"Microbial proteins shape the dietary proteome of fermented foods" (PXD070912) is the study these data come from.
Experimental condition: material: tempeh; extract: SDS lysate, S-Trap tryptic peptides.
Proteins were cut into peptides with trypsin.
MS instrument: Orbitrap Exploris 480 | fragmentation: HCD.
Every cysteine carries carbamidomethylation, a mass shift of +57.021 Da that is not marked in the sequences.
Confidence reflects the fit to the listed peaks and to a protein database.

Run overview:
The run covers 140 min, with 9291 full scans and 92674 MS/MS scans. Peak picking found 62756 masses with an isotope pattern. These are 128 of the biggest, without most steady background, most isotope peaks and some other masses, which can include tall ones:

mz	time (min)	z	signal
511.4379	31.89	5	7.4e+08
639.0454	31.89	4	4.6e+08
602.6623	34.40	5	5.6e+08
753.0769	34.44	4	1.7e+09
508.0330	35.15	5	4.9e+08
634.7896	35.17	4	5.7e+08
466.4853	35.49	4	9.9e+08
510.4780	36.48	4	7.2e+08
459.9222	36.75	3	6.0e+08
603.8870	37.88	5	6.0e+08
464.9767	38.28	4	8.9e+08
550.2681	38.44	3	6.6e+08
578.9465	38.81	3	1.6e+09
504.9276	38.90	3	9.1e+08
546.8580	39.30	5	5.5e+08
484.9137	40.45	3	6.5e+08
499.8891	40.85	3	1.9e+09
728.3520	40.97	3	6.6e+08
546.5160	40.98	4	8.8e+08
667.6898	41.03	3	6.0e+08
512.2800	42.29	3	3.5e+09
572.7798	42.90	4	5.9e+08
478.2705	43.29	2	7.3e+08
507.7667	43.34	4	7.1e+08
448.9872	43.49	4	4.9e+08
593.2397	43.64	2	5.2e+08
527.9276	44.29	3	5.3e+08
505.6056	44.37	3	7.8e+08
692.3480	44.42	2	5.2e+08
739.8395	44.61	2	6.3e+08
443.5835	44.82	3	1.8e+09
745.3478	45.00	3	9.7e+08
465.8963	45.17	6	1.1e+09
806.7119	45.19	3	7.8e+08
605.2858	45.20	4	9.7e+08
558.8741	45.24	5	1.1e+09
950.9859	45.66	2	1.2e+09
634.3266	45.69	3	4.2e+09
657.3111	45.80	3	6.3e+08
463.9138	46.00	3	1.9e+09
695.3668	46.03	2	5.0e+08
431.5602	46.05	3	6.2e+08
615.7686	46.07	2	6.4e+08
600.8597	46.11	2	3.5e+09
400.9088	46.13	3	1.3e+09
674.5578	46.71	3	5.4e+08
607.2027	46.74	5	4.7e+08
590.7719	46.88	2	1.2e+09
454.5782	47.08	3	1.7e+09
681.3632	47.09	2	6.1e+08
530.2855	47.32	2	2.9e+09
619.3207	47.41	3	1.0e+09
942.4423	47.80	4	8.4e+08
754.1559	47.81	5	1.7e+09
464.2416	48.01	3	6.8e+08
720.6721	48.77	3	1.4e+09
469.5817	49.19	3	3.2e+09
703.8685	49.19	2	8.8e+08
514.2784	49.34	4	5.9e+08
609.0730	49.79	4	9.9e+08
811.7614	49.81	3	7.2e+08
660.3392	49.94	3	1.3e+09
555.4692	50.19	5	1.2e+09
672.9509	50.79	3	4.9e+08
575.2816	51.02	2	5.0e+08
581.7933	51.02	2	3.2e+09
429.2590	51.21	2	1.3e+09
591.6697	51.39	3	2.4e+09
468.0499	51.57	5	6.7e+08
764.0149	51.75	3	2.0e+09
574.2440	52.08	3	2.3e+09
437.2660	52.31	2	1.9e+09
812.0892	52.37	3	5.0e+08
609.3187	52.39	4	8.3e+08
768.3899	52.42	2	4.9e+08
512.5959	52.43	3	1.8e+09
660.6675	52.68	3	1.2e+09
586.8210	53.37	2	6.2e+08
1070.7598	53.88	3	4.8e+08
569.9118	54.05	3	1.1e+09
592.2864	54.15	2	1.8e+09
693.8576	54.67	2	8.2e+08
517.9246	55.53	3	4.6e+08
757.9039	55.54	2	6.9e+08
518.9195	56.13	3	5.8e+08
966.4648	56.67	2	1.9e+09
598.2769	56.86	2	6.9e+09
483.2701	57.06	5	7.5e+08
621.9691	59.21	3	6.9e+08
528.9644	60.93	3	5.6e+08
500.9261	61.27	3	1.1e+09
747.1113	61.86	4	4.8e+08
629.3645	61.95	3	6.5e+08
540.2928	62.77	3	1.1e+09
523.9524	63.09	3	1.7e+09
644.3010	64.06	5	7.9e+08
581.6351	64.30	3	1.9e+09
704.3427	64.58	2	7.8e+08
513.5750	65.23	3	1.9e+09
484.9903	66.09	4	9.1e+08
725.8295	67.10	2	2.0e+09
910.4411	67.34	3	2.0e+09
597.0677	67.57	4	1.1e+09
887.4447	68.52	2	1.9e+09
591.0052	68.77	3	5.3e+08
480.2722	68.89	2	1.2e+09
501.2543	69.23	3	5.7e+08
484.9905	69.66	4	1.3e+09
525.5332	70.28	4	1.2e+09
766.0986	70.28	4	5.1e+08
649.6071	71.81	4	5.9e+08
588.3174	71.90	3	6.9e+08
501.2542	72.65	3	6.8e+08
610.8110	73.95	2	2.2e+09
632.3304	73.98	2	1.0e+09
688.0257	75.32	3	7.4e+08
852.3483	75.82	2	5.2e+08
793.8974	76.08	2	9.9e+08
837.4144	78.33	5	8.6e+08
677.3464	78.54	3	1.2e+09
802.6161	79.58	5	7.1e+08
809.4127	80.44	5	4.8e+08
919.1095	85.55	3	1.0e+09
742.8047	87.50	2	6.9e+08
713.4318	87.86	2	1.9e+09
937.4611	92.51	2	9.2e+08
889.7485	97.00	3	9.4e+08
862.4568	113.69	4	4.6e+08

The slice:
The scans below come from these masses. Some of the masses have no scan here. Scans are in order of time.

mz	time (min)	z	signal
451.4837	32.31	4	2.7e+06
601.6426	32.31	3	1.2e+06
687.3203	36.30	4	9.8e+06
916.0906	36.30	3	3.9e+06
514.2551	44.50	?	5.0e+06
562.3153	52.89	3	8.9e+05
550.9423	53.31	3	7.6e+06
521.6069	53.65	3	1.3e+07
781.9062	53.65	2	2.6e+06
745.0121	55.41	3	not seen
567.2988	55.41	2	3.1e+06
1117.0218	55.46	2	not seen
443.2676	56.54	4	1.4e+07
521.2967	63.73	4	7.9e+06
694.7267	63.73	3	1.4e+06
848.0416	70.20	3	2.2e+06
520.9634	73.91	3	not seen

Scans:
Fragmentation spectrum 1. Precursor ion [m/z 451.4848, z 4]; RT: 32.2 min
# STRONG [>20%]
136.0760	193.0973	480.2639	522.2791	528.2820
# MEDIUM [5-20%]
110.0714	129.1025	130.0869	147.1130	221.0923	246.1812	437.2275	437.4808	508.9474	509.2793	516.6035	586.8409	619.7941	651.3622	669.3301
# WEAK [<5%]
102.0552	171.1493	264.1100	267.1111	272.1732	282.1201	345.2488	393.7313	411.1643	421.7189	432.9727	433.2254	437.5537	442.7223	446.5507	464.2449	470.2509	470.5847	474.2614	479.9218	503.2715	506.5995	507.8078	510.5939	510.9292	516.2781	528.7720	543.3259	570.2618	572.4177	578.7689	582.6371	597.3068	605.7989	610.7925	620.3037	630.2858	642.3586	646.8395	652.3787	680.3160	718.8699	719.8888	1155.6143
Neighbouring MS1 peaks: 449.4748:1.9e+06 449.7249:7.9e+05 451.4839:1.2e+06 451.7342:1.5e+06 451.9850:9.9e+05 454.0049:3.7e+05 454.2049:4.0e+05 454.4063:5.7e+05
Possible sequences: {"GYGSHESAGGRGDKVVVK": "99%"}
Identified fragments:
immonium E 102.0552
immonium H 110.0714
y1-H2O 129.1025
y1-NH3 130.0869
immonium Y 136.0760
y1 147.1130
a2 193.0973
b2 221.0923
y2 246.1812
int(GSH-H2O) 264.1100
int(HE) 267.1111
int(GSH) 282.1201
y3 345.2488
int(GSHE) 411.1643
y17⁴⁺ 437.2275
y17⁴⁺+i 437.4808
y14³⁺ 480.2639
y10²⁺ 507.8078
y15³⁺ 509.2793
y16³⁺ 528.2820
y11²⁺ 543.3259
y5 572.4177
y17³⁺ 582.6371
y12²⁺ 586.8409
y13-H2O²⁺ 642.3586
y13²⁺ 651.3622
y14²⁺ 719.8888

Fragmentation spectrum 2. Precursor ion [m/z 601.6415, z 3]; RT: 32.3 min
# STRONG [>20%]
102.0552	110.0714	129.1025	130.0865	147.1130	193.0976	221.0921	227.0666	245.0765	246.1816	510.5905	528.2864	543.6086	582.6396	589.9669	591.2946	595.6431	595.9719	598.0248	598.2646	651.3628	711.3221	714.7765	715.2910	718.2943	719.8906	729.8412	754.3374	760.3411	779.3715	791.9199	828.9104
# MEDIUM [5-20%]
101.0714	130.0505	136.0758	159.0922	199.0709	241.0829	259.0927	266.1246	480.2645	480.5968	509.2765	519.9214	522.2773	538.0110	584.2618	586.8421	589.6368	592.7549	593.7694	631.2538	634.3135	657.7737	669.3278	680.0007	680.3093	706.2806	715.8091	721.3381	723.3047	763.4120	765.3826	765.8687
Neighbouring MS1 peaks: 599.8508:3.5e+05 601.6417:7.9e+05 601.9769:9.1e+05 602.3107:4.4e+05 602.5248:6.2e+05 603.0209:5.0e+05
The same neutral mass as scan 1, in a different charge state and at about the same time. The peaks in common include that scan's y1, y2, y12²⁺, y13²⁺, y14²⁺, y15³⁺, y16³⁺ and y17³⁺.
Possible sequences: {"GYGSHESAGGRGDKVVVK": "99%"}
Identified fragments:
immonium E 102.0552
immonium H 110.0714
y1-H2O 129.1025
y1-NH3 130.0865
immonium Y 136.0758
y1 147.1130
a2 193.0976
b2 221.0921
y2 246.1816
y15³⁺ 509.2765
y16³⁺ 528.2864
y17³⁺ 582.6396
y12²⁺ 586.8421
precursor-H2O³⁺ 595.6431
precursor-NH3³⁺ 595.9719
b6 631.2538
y13²⁺ 651.3628
b14²⁺ 680.3093
y14²⁺ 719.8906
b15²⁺ 729.8412
y15²⁺ 763.4120
b16²⁺ 779.3715
y16²⁺ 791.9199
b17²⁺ 828.9104

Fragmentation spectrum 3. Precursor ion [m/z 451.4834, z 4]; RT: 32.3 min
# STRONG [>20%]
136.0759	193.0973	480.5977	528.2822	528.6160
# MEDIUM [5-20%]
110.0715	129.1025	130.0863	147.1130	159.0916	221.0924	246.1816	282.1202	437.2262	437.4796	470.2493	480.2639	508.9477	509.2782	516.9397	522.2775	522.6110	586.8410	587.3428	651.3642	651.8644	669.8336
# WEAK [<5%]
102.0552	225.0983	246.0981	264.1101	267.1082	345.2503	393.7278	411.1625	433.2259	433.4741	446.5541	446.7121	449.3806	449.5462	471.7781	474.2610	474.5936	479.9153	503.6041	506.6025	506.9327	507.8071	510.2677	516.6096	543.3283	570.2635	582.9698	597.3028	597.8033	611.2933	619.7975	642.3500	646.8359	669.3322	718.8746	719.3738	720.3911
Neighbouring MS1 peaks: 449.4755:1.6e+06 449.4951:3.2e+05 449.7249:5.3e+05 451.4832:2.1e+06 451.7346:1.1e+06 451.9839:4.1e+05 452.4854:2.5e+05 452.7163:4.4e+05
Same neutral mass as scan 2, at another charge and at about the same time. Recurring here: scan 2's b2, y1, y2, y12²⁺, y13²⁺, y15³⁺ and y16³⁺.
Possible sequences: {"GYGSHESAGGRGDKVVVK": "99%"}
Identified fragments:
immonium E 102.0552
immonium H 110.0715
y1-H2O 129.1025
y1-NH3 130.0863
immonium Y 136.0759
y1 147.1130
a2 193.0973
b2 221.0924
int(SH) 225.0983
y2 246.1816
int(GSH-H2O) 264.1101
int(HE) 267.1082
int(GSH) 282.1202
y3 345.2503
int(GSHE) 411.1625
y17⁴⁺ 437.2262
y17⁴⁺+i 437.4796
y14³⁺ 480.2639
y14³⁺+i 480.5977
y10²⁺ 507.8071
y15³⁺ 509.2782
y16³⁺ 528.2822
y16³⁺+i 528.6160
y11²⁺ 543.3283
y12²⁺ 586.8410
y12²⁺+i 587.3428
y13²⁺ 651.3642
y13²⁺+i 651.8644

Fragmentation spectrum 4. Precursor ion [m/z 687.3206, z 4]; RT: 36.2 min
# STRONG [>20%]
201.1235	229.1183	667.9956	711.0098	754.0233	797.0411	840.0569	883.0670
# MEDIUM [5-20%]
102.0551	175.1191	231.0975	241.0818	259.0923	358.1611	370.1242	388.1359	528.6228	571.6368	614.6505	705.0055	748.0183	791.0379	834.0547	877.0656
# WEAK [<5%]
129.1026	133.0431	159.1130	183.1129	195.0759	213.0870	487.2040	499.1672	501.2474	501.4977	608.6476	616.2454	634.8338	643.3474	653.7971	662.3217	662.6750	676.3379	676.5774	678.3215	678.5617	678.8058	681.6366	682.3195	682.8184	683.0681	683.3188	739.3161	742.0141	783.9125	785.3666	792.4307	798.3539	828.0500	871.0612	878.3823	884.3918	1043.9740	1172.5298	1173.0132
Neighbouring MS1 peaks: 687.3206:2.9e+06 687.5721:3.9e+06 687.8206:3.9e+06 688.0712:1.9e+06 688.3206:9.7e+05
Possible sequences: {"VEEEEECEEGQIPRPRPQHP(ox)ER": "25%", "VEEEEECEEGQIPRPRPQH(ox)PER": "15%", "VEEEEECEEGQIPRPRP(ox)QHPER": "10%", "VEEEEECEEGQIP(ox)RPRPQHPER": "10%", "something unlisted": "40%"}
The site of the modification is ambiguous.
Identified fragments, taking the likeliest candidate:
immonium E 102.0551
immonium C(cam) 133.0431
y1 175.1191
a2 201.1235
b2 229.1183
int(EE-CO) 231.0975
int(EE-H2O) 241.0818
int(EE) 259.0923
b3 358.1611
int(EEE-H2O) 370.1242
int(EEE) 388.1359
b4 487.2040
y13³⁺ 528.6228
y14³⁺ 571.6368
y15³⁺ 614.6505
b5 616.2454
y10-NH3²⁺ 634.8338
y10²⁺ 643.3474
y16³⁺ 667.9956
precursor-H2O⁴⁺ 682.8184
precursor-NH3⁴⁺ 683.0681
precursor-NH3⁴⁺+i 683.3188
y17³⁺ 711.0098
y18³⁺ 754.0233
y13-NH3²⁺ 783.9125
y13²⁺ 792.4307
y19³⁺ 797.0411
y20³⁺ 840.0569
y21³⁺ 883.0670

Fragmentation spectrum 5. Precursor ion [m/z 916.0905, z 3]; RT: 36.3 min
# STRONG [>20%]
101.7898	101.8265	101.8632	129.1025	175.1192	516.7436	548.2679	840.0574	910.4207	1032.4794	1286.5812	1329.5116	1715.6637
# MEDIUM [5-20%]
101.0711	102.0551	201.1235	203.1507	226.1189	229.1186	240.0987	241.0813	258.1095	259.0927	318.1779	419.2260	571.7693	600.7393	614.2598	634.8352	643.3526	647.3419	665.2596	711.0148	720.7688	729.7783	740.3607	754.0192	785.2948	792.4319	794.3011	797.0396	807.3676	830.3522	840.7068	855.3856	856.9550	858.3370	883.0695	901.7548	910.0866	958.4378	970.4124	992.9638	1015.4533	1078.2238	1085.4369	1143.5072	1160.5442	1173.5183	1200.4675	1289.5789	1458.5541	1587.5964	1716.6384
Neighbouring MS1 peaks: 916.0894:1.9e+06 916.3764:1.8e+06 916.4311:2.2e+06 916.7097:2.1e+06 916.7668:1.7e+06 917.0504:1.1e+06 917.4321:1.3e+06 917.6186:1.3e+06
Possible sequences: {"VEEEEECEEGQIPRPRP(ox)QHPER": "10%", "VEEEEECEEGQIP(ox)RPRPQHPER": "10%", "VEEEEECEEGQIPRP(ox)RPQHPER": "10%", "VEEEEECEEGQIPRPRPQH(ox)PER": "5%", "something unlisted": "65%"}
The site of the modification is ambiguous.
Identified fragments, taking the likeliest candidate:
immonium Q 101.0711
immonium E 102.0551
y1 175.1192
a2 201.1235
b2 229.1186
y10-NH3²⁺ 634.8352
y10²⁺ 643.3526
y13²⁺ 792.4319
y19³⁺ 797.0396
y20³⁺ 840.0574
y14²⁺ 856.9550
y21³⁺ 883.0695
precursor-H2O³⁺ 910.0866
precursor-NH3³⁺ 910.4207
y16-NH3²⁺ 992.9638
b19²⁺ 1173.5183
b21²⁺ 1286.5812

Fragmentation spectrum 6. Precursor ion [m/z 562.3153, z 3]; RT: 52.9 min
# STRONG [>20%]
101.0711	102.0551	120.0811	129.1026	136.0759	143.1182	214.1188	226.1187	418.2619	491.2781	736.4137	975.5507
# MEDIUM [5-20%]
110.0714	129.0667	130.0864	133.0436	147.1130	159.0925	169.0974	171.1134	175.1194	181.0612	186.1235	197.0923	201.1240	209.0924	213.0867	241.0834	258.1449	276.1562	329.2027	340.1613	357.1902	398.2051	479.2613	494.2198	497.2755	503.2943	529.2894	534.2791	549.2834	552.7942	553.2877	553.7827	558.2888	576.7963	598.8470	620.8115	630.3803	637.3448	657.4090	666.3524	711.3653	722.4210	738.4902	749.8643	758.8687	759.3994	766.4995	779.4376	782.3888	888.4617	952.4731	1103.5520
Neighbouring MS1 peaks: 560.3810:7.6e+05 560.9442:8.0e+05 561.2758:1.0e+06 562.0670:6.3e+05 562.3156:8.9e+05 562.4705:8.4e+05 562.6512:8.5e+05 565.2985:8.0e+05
Possible sequences: {"VNPDGKVPVIKFDEK": "99%"}
Identified fragments:
immonium E 102.0551
immonium F 120.0811
y1-H2O 129.1026
y1-NH3 130.0864
y1 147.1130
a2 186.1235
b2-NH3 197.0923
b2 214.1188
y2-H2O 258.1449
y2 276.1562
int(PDGK) 398.2051
y13³⁺ 491.2781
int(PDGKV) 497.2755
y14³⁺ 529.2894
y11²⁺ 630.3803
y5 666.3524
y13²⁺ 736.4137
y6 779.4376
y8 975.5507

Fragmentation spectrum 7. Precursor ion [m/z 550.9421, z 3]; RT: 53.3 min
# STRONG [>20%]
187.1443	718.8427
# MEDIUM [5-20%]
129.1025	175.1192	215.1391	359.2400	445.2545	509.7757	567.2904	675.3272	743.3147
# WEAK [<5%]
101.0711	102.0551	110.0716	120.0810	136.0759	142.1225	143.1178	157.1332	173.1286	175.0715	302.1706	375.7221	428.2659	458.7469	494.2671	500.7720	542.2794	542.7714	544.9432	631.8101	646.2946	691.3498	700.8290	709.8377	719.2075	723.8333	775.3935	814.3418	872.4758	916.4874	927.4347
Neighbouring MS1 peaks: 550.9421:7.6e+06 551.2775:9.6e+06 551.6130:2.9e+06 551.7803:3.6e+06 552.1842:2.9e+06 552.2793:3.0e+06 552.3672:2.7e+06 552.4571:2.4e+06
Possible sequences: {"TISSEDEPFNLRSR": "99%"}
Identified fragments:
immonium E 102.0551
immonium F 120.0810
int(SS) 175.0715
y1 175.1192
a2 187.1443
b2 215.1391
b3 302.1706
y7²⁺ 445.2545
y8-H2O²⁺ 500.7720
y8²⁺ 509.7757
precursor-H2O³⁺ 544.9432
y9²⁺ 567.2904
y10²⁺ 631.8101
y11²⁺ 675.3272
y12-H2O²⁺ 709.8377
y12²⁺ 718.8427
y7-NH3 872.4758

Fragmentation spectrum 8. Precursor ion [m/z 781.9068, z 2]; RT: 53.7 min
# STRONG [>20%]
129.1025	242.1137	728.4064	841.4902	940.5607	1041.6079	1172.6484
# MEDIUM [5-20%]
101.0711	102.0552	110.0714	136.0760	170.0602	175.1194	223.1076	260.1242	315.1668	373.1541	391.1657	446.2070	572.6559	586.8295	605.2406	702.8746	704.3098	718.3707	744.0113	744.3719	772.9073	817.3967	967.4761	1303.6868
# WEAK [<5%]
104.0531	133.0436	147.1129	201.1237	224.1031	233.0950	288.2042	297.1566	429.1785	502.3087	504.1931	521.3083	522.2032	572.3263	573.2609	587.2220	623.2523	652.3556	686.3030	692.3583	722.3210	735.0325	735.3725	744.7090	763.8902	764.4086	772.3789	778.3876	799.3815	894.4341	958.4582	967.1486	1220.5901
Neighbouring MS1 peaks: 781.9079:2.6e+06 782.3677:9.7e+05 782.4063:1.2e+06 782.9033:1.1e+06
Possible sequences: {"GTTMMTVLPEQAKR": "99%"}
Identified fragments:
immonium Q 101.0711
immonium E 102.0552
immonium M 104.0531
y1 175.1194
int(TV) 201.1237
int(TM) 233.0950
b3-H2O 242.1137
b3 260.1242
b4-H2O 373.1541
b4 391.1657
y4 502.3087
b5-H2O 504.1931
y9²⁺ 521.3083
b5 522.2032
y10²⁺ 586.8295
b6-H2O 605.2406
b6 623.2523
y11²⁺ 652.3556
y12²⁺ 702.8746
b7-H2O 704.3098
b7 722.3210
y6 728.4064
precursor-H2O²⁺ 772.9073
b8-H2O 817.3967
y7 841.4902
y8 940.5607
y9 1041.6079
y10 1172.6484
y11 1303.6868

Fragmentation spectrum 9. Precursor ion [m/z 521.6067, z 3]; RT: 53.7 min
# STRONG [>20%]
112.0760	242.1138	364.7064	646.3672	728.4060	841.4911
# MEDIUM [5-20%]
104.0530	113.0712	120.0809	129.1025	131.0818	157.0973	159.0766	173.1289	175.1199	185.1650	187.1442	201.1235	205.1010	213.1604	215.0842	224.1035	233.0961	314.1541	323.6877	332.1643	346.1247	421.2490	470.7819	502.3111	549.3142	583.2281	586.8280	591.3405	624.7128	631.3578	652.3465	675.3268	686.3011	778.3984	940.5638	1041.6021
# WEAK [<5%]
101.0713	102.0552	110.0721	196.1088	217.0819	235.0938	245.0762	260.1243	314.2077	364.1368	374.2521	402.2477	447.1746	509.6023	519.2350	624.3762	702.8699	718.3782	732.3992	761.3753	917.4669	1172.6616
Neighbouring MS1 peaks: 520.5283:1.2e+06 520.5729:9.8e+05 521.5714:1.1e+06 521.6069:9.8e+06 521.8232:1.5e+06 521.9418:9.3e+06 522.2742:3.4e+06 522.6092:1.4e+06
The same neutral mass as scan 8, at another charge and at about the same time. Shared peaks include scan 8's y4, y6, y7, y8, y9, y10²⁺, y11²⁺ and y12²⁺.
Possible sequences: {"GTTMMTVLPEQAKR": "99%"}
Identified fragments:
immonium Q 101.0713
immonium E 102.0552
immonium M 104.0530
a2 131.0818
b2 159.0766
int(TV-CO) 173.1289
y1 175.1199
int(VL-CO) 185.1650
int(TV) 201.1235
int(TM-CO) 205.1010
int(VL) 213.1604
int(TM-H2O) 215.0842
int(TM) 233.0961
b3-H2O 242.1138
b3 260.1243
int(MTV-H2O) 314.1541
int(TVL) 314.2077
int(MTV) 332.1643
int(TMM-H2O) 346.1247
int(TMM) 364.1368
y6²⁺ 364.7064
y3 374.2521
y7²⁺ 421.2490
y8²⁺ 470.7819
y4 502.3111
y10²⁺ 586.8280
y5 631.3578
y11²⁺ 652.3465
y12²⁺ 702.8699
y6 728.4060
y7 841.4911
y8 940.5638
y9 1041.6021

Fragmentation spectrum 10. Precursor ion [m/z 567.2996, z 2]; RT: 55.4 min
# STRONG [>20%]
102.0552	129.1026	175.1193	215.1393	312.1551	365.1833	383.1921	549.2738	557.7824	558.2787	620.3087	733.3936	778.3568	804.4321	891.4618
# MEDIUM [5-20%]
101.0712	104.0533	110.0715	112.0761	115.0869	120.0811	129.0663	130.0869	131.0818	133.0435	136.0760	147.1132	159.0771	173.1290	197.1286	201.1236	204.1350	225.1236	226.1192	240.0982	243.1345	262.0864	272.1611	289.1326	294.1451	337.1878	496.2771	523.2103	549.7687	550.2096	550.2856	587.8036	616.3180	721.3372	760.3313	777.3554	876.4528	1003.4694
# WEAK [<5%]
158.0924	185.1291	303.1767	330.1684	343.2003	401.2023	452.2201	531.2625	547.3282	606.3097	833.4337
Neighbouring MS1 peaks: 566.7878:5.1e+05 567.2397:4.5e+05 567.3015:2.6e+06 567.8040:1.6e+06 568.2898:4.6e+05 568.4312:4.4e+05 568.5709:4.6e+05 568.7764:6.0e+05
Possible sequences: {"EISALAPSSMK": "99%"}
Identified fragments:
a1 102.0552
immonium M 104.0533
y1-H2O 129.1026
y1-NH3 130.0869
int(SA-CO) 131.0818
y1 147.1132
int(SA) 159.0771
int(IS-CO) 173.1290
int(AL) 185.1291
int(IS) 201.1236
a2 215.1393
b2-H2O 225.1236
b2 243.1345
int(ISA) 272.1611
b3-H2O 312.1551
b3 330.1684
int(SALA) 343.2003
y3 365.1833
b4-H2O 383.1921
b4 401.2023
y4 452.2201
b5-H2O 496.2771
y5-H2O 531.2625
y5 549.2738
y6 620.3087
y7 733.3936
y8 804.4321
y9 891.4618

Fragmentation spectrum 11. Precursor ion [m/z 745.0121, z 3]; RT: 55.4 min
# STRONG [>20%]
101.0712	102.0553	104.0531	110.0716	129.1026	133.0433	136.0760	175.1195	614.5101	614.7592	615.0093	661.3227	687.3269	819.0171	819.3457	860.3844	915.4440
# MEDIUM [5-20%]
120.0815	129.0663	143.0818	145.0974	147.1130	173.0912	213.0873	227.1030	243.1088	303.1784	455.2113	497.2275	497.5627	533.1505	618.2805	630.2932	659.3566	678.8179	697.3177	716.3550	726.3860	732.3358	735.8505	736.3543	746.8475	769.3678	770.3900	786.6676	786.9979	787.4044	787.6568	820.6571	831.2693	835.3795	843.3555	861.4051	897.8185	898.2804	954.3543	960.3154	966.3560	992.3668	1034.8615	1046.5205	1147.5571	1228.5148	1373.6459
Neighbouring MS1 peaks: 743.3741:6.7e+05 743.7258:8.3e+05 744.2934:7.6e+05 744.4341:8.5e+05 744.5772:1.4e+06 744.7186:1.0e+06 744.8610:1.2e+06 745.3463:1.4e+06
Possible sequences: {"AGNPDIEYPETMQQQQQQK": "99%"}
Identified fragments:
a2 101.0712
immonium E 102.0553
immonium M 104.0531
b2 129.0663
y1-H2O 129.1026
immonium Y 136.0760
y1 147.1130
b3 243.1088
int(PDIEY) 618.2805
y10-NH3²⁺ 630.2932
y5 659.3566
y11-NH3²⁺ 678.8179
y11²⁺ 687.3269
b7 697.3177
y6-NH3 770.3900
y6 787.4044
b8-NH3 843.3555
b8 860.3844
y8 1046.5205
y9 1147.5571
y11 1373.6459

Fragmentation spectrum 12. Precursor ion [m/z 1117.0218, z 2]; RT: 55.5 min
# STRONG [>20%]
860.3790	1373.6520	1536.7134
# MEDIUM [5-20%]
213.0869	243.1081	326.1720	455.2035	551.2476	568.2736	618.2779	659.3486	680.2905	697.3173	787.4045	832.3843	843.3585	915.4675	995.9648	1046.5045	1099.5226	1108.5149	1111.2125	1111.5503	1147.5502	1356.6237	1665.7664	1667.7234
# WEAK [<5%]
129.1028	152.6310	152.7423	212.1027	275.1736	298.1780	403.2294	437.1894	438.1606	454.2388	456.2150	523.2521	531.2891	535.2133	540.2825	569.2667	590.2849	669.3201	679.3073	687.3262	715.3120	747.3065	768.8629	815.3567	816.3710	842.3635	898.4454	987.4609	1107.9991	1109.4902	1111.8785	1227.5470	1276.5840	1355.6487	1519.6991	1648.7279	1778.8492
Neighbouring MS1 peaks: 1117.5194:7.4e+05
Same neutral mass as scan 11, at another charge and at about the same time. Recurring here: that scan's b7, b8, y5, y6, y8, y9, y11 and y11²⁺.
Possible sequences: {"AGNPDIEYPETMQQQQQQK": "99%"}
Identified fragments:
y1-H2O 129.1028
int(NP) 212.1027
int(PD) 213.0869
b3 243.1081
y2 275.1736
int(PDI) 326.1720
y3 403.2294
b5-NH3 438.1606
y4 531.2891
a6 540.2825
b6-NH3 551.2476
b6 568.2736
int(PDIEY) 618.2779
y5 659.3486
a7 669.3201
b7-H2O 679.3073
b7-NH3 680.2905
y11²⁺ 687.3262
b7 697.3173
int(PETMQQ) 715.3120
y12²⁺ 768.8629
y6 787.4045
a8 832.3843
b8-H2O 842.3635
b8-NH3 843.3585
b8 860.3790
y7-NH3 898.4454
y7 915.4675
y16-NH3²⁺ 987.4609
y16²⁺ 995.9648
y8 1046.5045
precursor-H2O²⁺ 1107.9991
precursor-NH3²⁺ 1108.5149
y9 1147.5502
y10 1276.5840
y11-H2O 1355.6487
y11-NH3 1356.6237
y11 1373.6520
y12-NH3 1519.6991
y12 1536.7134
y13-NH3 1648.7279
y13 1665.7664
y14 1778.8492

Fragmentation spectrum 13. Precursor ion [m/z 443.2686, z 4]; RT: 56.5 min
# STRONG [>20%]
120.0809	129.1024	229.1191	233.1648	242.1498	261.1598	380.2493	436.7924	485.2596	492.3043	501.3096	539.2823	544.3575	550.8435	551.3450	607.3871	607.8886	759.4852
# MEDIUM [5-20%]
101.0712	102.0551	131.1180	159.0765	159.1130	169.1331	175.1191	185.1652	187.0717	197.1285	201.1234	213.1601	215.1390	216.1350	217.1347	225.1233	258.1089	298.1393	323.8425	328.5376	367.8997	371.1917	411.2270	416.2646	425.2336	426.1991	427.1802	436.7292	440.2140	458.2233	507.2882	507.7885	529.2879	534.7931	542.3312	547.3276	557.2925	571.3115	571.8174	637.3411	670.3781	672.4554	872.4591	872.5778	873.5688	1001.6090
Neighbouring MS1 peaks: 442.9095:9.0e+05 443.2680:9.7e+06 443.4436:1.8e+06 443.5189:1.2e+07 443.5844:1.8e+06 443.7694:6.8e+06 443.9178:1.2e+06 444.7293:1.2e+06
Possible sequences: {"LQESVIVEISKKQIR": "99%"}
Identified fragments:
immonium Q 101.0712
immonium E 102.0551
y1 175.1191
int(VI-CO) 185.1652
int(IS) 201.1234
int(VI) 213.1601
int(SK) 216.1350
b2-NH3 225.1233
int(VE) 229.1191
b2 242.1498
int(QE) 258.1089
b3 371.1917
y6²⁺ 380.2493
y3 416.2646
y7²⁺ 436.7924
b4-H2O 440.2140
b4 458.2233
y8-H2O²⁺ 492.3043
y8²⁺ 501.3096
b5-H2O 539.2823
y9-NH3²⁺ 542.3312
y4 544.3575
y9²⁺ 550.8435
y9²⁺+i 551.3450
b5 557.2925
y10²⁺ 607.3871
y10²⁺+i 607.8886
b6 670.3781
y5 672.4554
y6 759.4852
y7 872.5778
y8 1001.6090

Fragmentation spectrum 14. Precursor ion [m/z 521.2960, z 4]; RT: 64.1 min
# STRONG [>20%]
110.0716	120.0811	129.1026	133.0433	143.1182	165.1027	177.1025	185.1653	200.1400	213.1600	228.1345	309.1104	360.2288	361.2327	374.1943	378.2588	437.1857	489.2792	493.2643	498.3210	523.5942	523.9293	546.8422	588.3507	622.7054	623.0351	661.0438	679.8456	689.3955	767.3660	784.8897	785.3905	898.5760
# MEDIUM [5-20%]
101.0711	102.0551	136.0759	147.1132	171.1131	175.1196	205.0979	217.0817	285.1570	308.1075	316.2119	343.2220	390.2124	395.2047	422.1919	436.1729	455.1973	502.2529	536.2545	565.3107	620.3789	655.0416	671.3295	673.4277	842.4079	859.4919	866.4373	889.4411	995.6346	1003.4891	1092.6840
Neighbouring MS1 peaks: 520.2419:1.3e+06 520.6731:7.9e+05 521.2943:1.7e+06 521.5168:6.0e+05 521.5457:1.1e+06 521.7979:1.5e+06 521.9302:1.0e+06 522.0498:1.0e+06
Possible sequences: {"TDGEQALKFPPPKVIQVSK": "90%"}
Identified fragments:
immonium Q 101.0711
immonium E 102.0551
immonium F 120.0811
y1-H2O 129.1026
y1 147.1132
b2 217.0817
y9²⁺ 498.3210
y10²⁺ 546.8422
y11²⁺ 620.3789
y17³⁺ 622.7054
y17³⁺+i 623.0351
y18³⁺ 661.0438
y6 673.4277
y8 898.5760
y9 995.6346
y10 1092.6840
Another precursor seems to contribute: GFNLQHVSDGLYGR, 3+, precursor 521.60. Ions: y1 175.1196, b2 205.0979, y3 395.2047, y5 565.3107, y7 767.3660, y8 866.4373

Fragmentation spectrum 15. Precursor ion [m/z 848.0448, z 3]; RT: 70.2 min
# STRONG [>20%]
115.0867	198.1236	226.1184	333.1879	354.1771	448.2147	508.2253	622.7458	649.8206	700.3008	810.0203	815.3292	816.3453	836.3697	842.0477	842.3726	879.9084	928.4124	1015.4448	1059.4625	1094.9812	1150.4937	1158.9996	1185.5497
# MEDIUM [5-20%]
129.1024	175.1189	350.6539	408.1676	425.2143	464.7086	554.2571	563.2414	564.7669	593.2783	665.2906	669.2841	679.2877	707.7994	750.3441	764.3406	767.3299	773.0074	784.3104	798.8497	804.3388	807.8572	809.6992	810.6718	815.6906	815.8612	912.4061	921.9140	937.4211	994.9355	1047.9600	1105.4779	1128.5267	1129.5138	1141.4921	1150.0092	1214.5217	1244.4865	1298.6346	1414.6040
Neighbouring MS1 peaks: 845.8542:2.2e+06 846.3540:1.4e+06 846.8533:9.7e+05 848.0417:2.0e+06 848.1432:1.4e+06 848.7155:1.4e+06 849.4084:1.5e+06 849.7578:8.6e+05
Possible sequences: {"PQQAEDDKCGDIGISIDHDDGTR": "99%"}
Identified fragments:
y1 175.1189
a2 198.1236
b2 226.1184
y3 333.1879
y6²⁺ 350.6539
b3 354.1771
y7²⁺ 408.1676
b4 425.2143
y4 448.2147
y8²⁺ 464.7086
y9²⁺ 508.2253
b5 554.2571
y5 563.2414
y10²⁺ 564.7669
y11²⁺ 593.2783
b11²⁺ 622.7458
y12²⁺ 649.8206
b6 669.2841
b12²⁺ 679.2877
y6 700.3008
b13²⁺ 707.7994
b14²⁺ 764.3406
y21³⁺ 773.0074
b7 784.3104
b15-H2O²⁺ 798.8497
b15²⁺ 807.8572
y7 815.3292
y22³⁺ 815.6906
y15²⁺ 815.8612
precursor-NH3³⁺ 842.3726
y16²⁺ 879.9084
b8 912.4061
b17²⁺ 921.9140
y8 928.4124
y17²⁺ 937.4211
y18²⁺ 994.9355
y9 1015.4448
b19²⁺ 1047.9600
y19²⁺ 1059.4625
y20²⁺ 1094.9812
b20²⁺ 1105.4779
y10 1128.5267
y21-H2O²⁺ 1150.0092
y21-NH3²⁺ 1150.4937
y21²⁺ 1158.9996
y11 1185.5497
y22-NH3²⁺ 1214.5217
b11 1244.4865
y12 1298.6346

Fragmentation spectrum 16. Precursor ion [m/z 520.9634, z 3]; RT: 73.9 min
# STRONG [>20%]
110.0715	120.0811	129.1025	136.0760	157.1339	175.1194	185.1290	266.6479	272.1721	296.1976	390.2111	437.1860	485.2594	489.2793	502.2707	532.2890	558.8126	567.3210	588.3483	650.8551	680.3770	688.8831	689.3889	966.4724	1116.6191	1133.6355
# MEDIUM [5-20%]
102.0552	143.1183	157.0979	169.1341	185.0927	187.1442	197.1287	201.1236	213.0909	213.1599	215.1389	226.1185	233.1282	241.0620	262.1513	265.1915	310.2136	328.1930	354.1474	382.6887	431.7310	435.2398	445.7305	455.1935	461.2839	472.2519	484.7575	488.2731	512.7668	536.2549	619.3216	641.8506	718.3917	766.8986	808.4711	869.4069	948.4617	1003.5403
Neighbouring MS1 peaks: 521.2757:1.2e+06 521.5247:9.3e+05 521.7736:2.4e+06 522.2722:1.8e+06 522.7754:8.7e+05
Possible sequences: {"AIGSVPDLKTYLGAR": "90%"}
Identified fragments:
immonium Y 136.0760
a2 157.1339
y1 175.1194
b2 185.1290
y8²⁺ 461.2839
y10-NH3²⁺ 558.8126
y10²⁺ 567.3210
y6 680.3770
y13²⁺ 688.8831
y13²⁺+i 689.3889
y7 808.4711
y10-NH3 1116.6191
y10 1133.6355

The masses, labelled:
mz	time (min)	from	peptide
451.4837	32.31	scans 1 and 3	GYGSHESAGGRGDKVVVK
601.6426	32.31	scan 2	GYGSHESAGGRGDKVVVK
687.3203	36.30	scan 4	VEEEEECEEGQIPRPRPQHP(ox)ER (only a guess)
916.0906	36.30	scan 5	VEEEEECEEGQIPRPRP(ox)QHPER (only a guess)
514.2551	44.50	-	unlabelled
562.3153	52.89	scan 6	VNPDGKVPVIKFDEK
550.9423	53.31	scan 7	TISSEDEPFNLRSR
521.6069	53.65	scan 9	GTTMMTVLPEQAKR
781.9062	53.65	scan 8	GTTMMTVLPEQAKR
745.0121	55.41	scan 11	AGNPDIEYPETMQQQQQQK
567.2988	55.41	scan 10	EISALAPSSMK
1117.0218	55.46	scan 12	AGNPDIEYPETMQQQQQQK
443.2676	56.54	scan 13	LQESVIVEISKKQIR
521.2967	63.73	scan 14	TDGEQALKFPPPKVIQVSK
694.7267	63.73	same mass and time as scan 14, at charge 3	TDGEQALKFPPPKVIQVSK
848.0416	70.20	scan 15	PQQAEDDKCGDIGISIDHDDGTR
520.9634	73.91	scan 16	AIGSVPDLKTYLGAR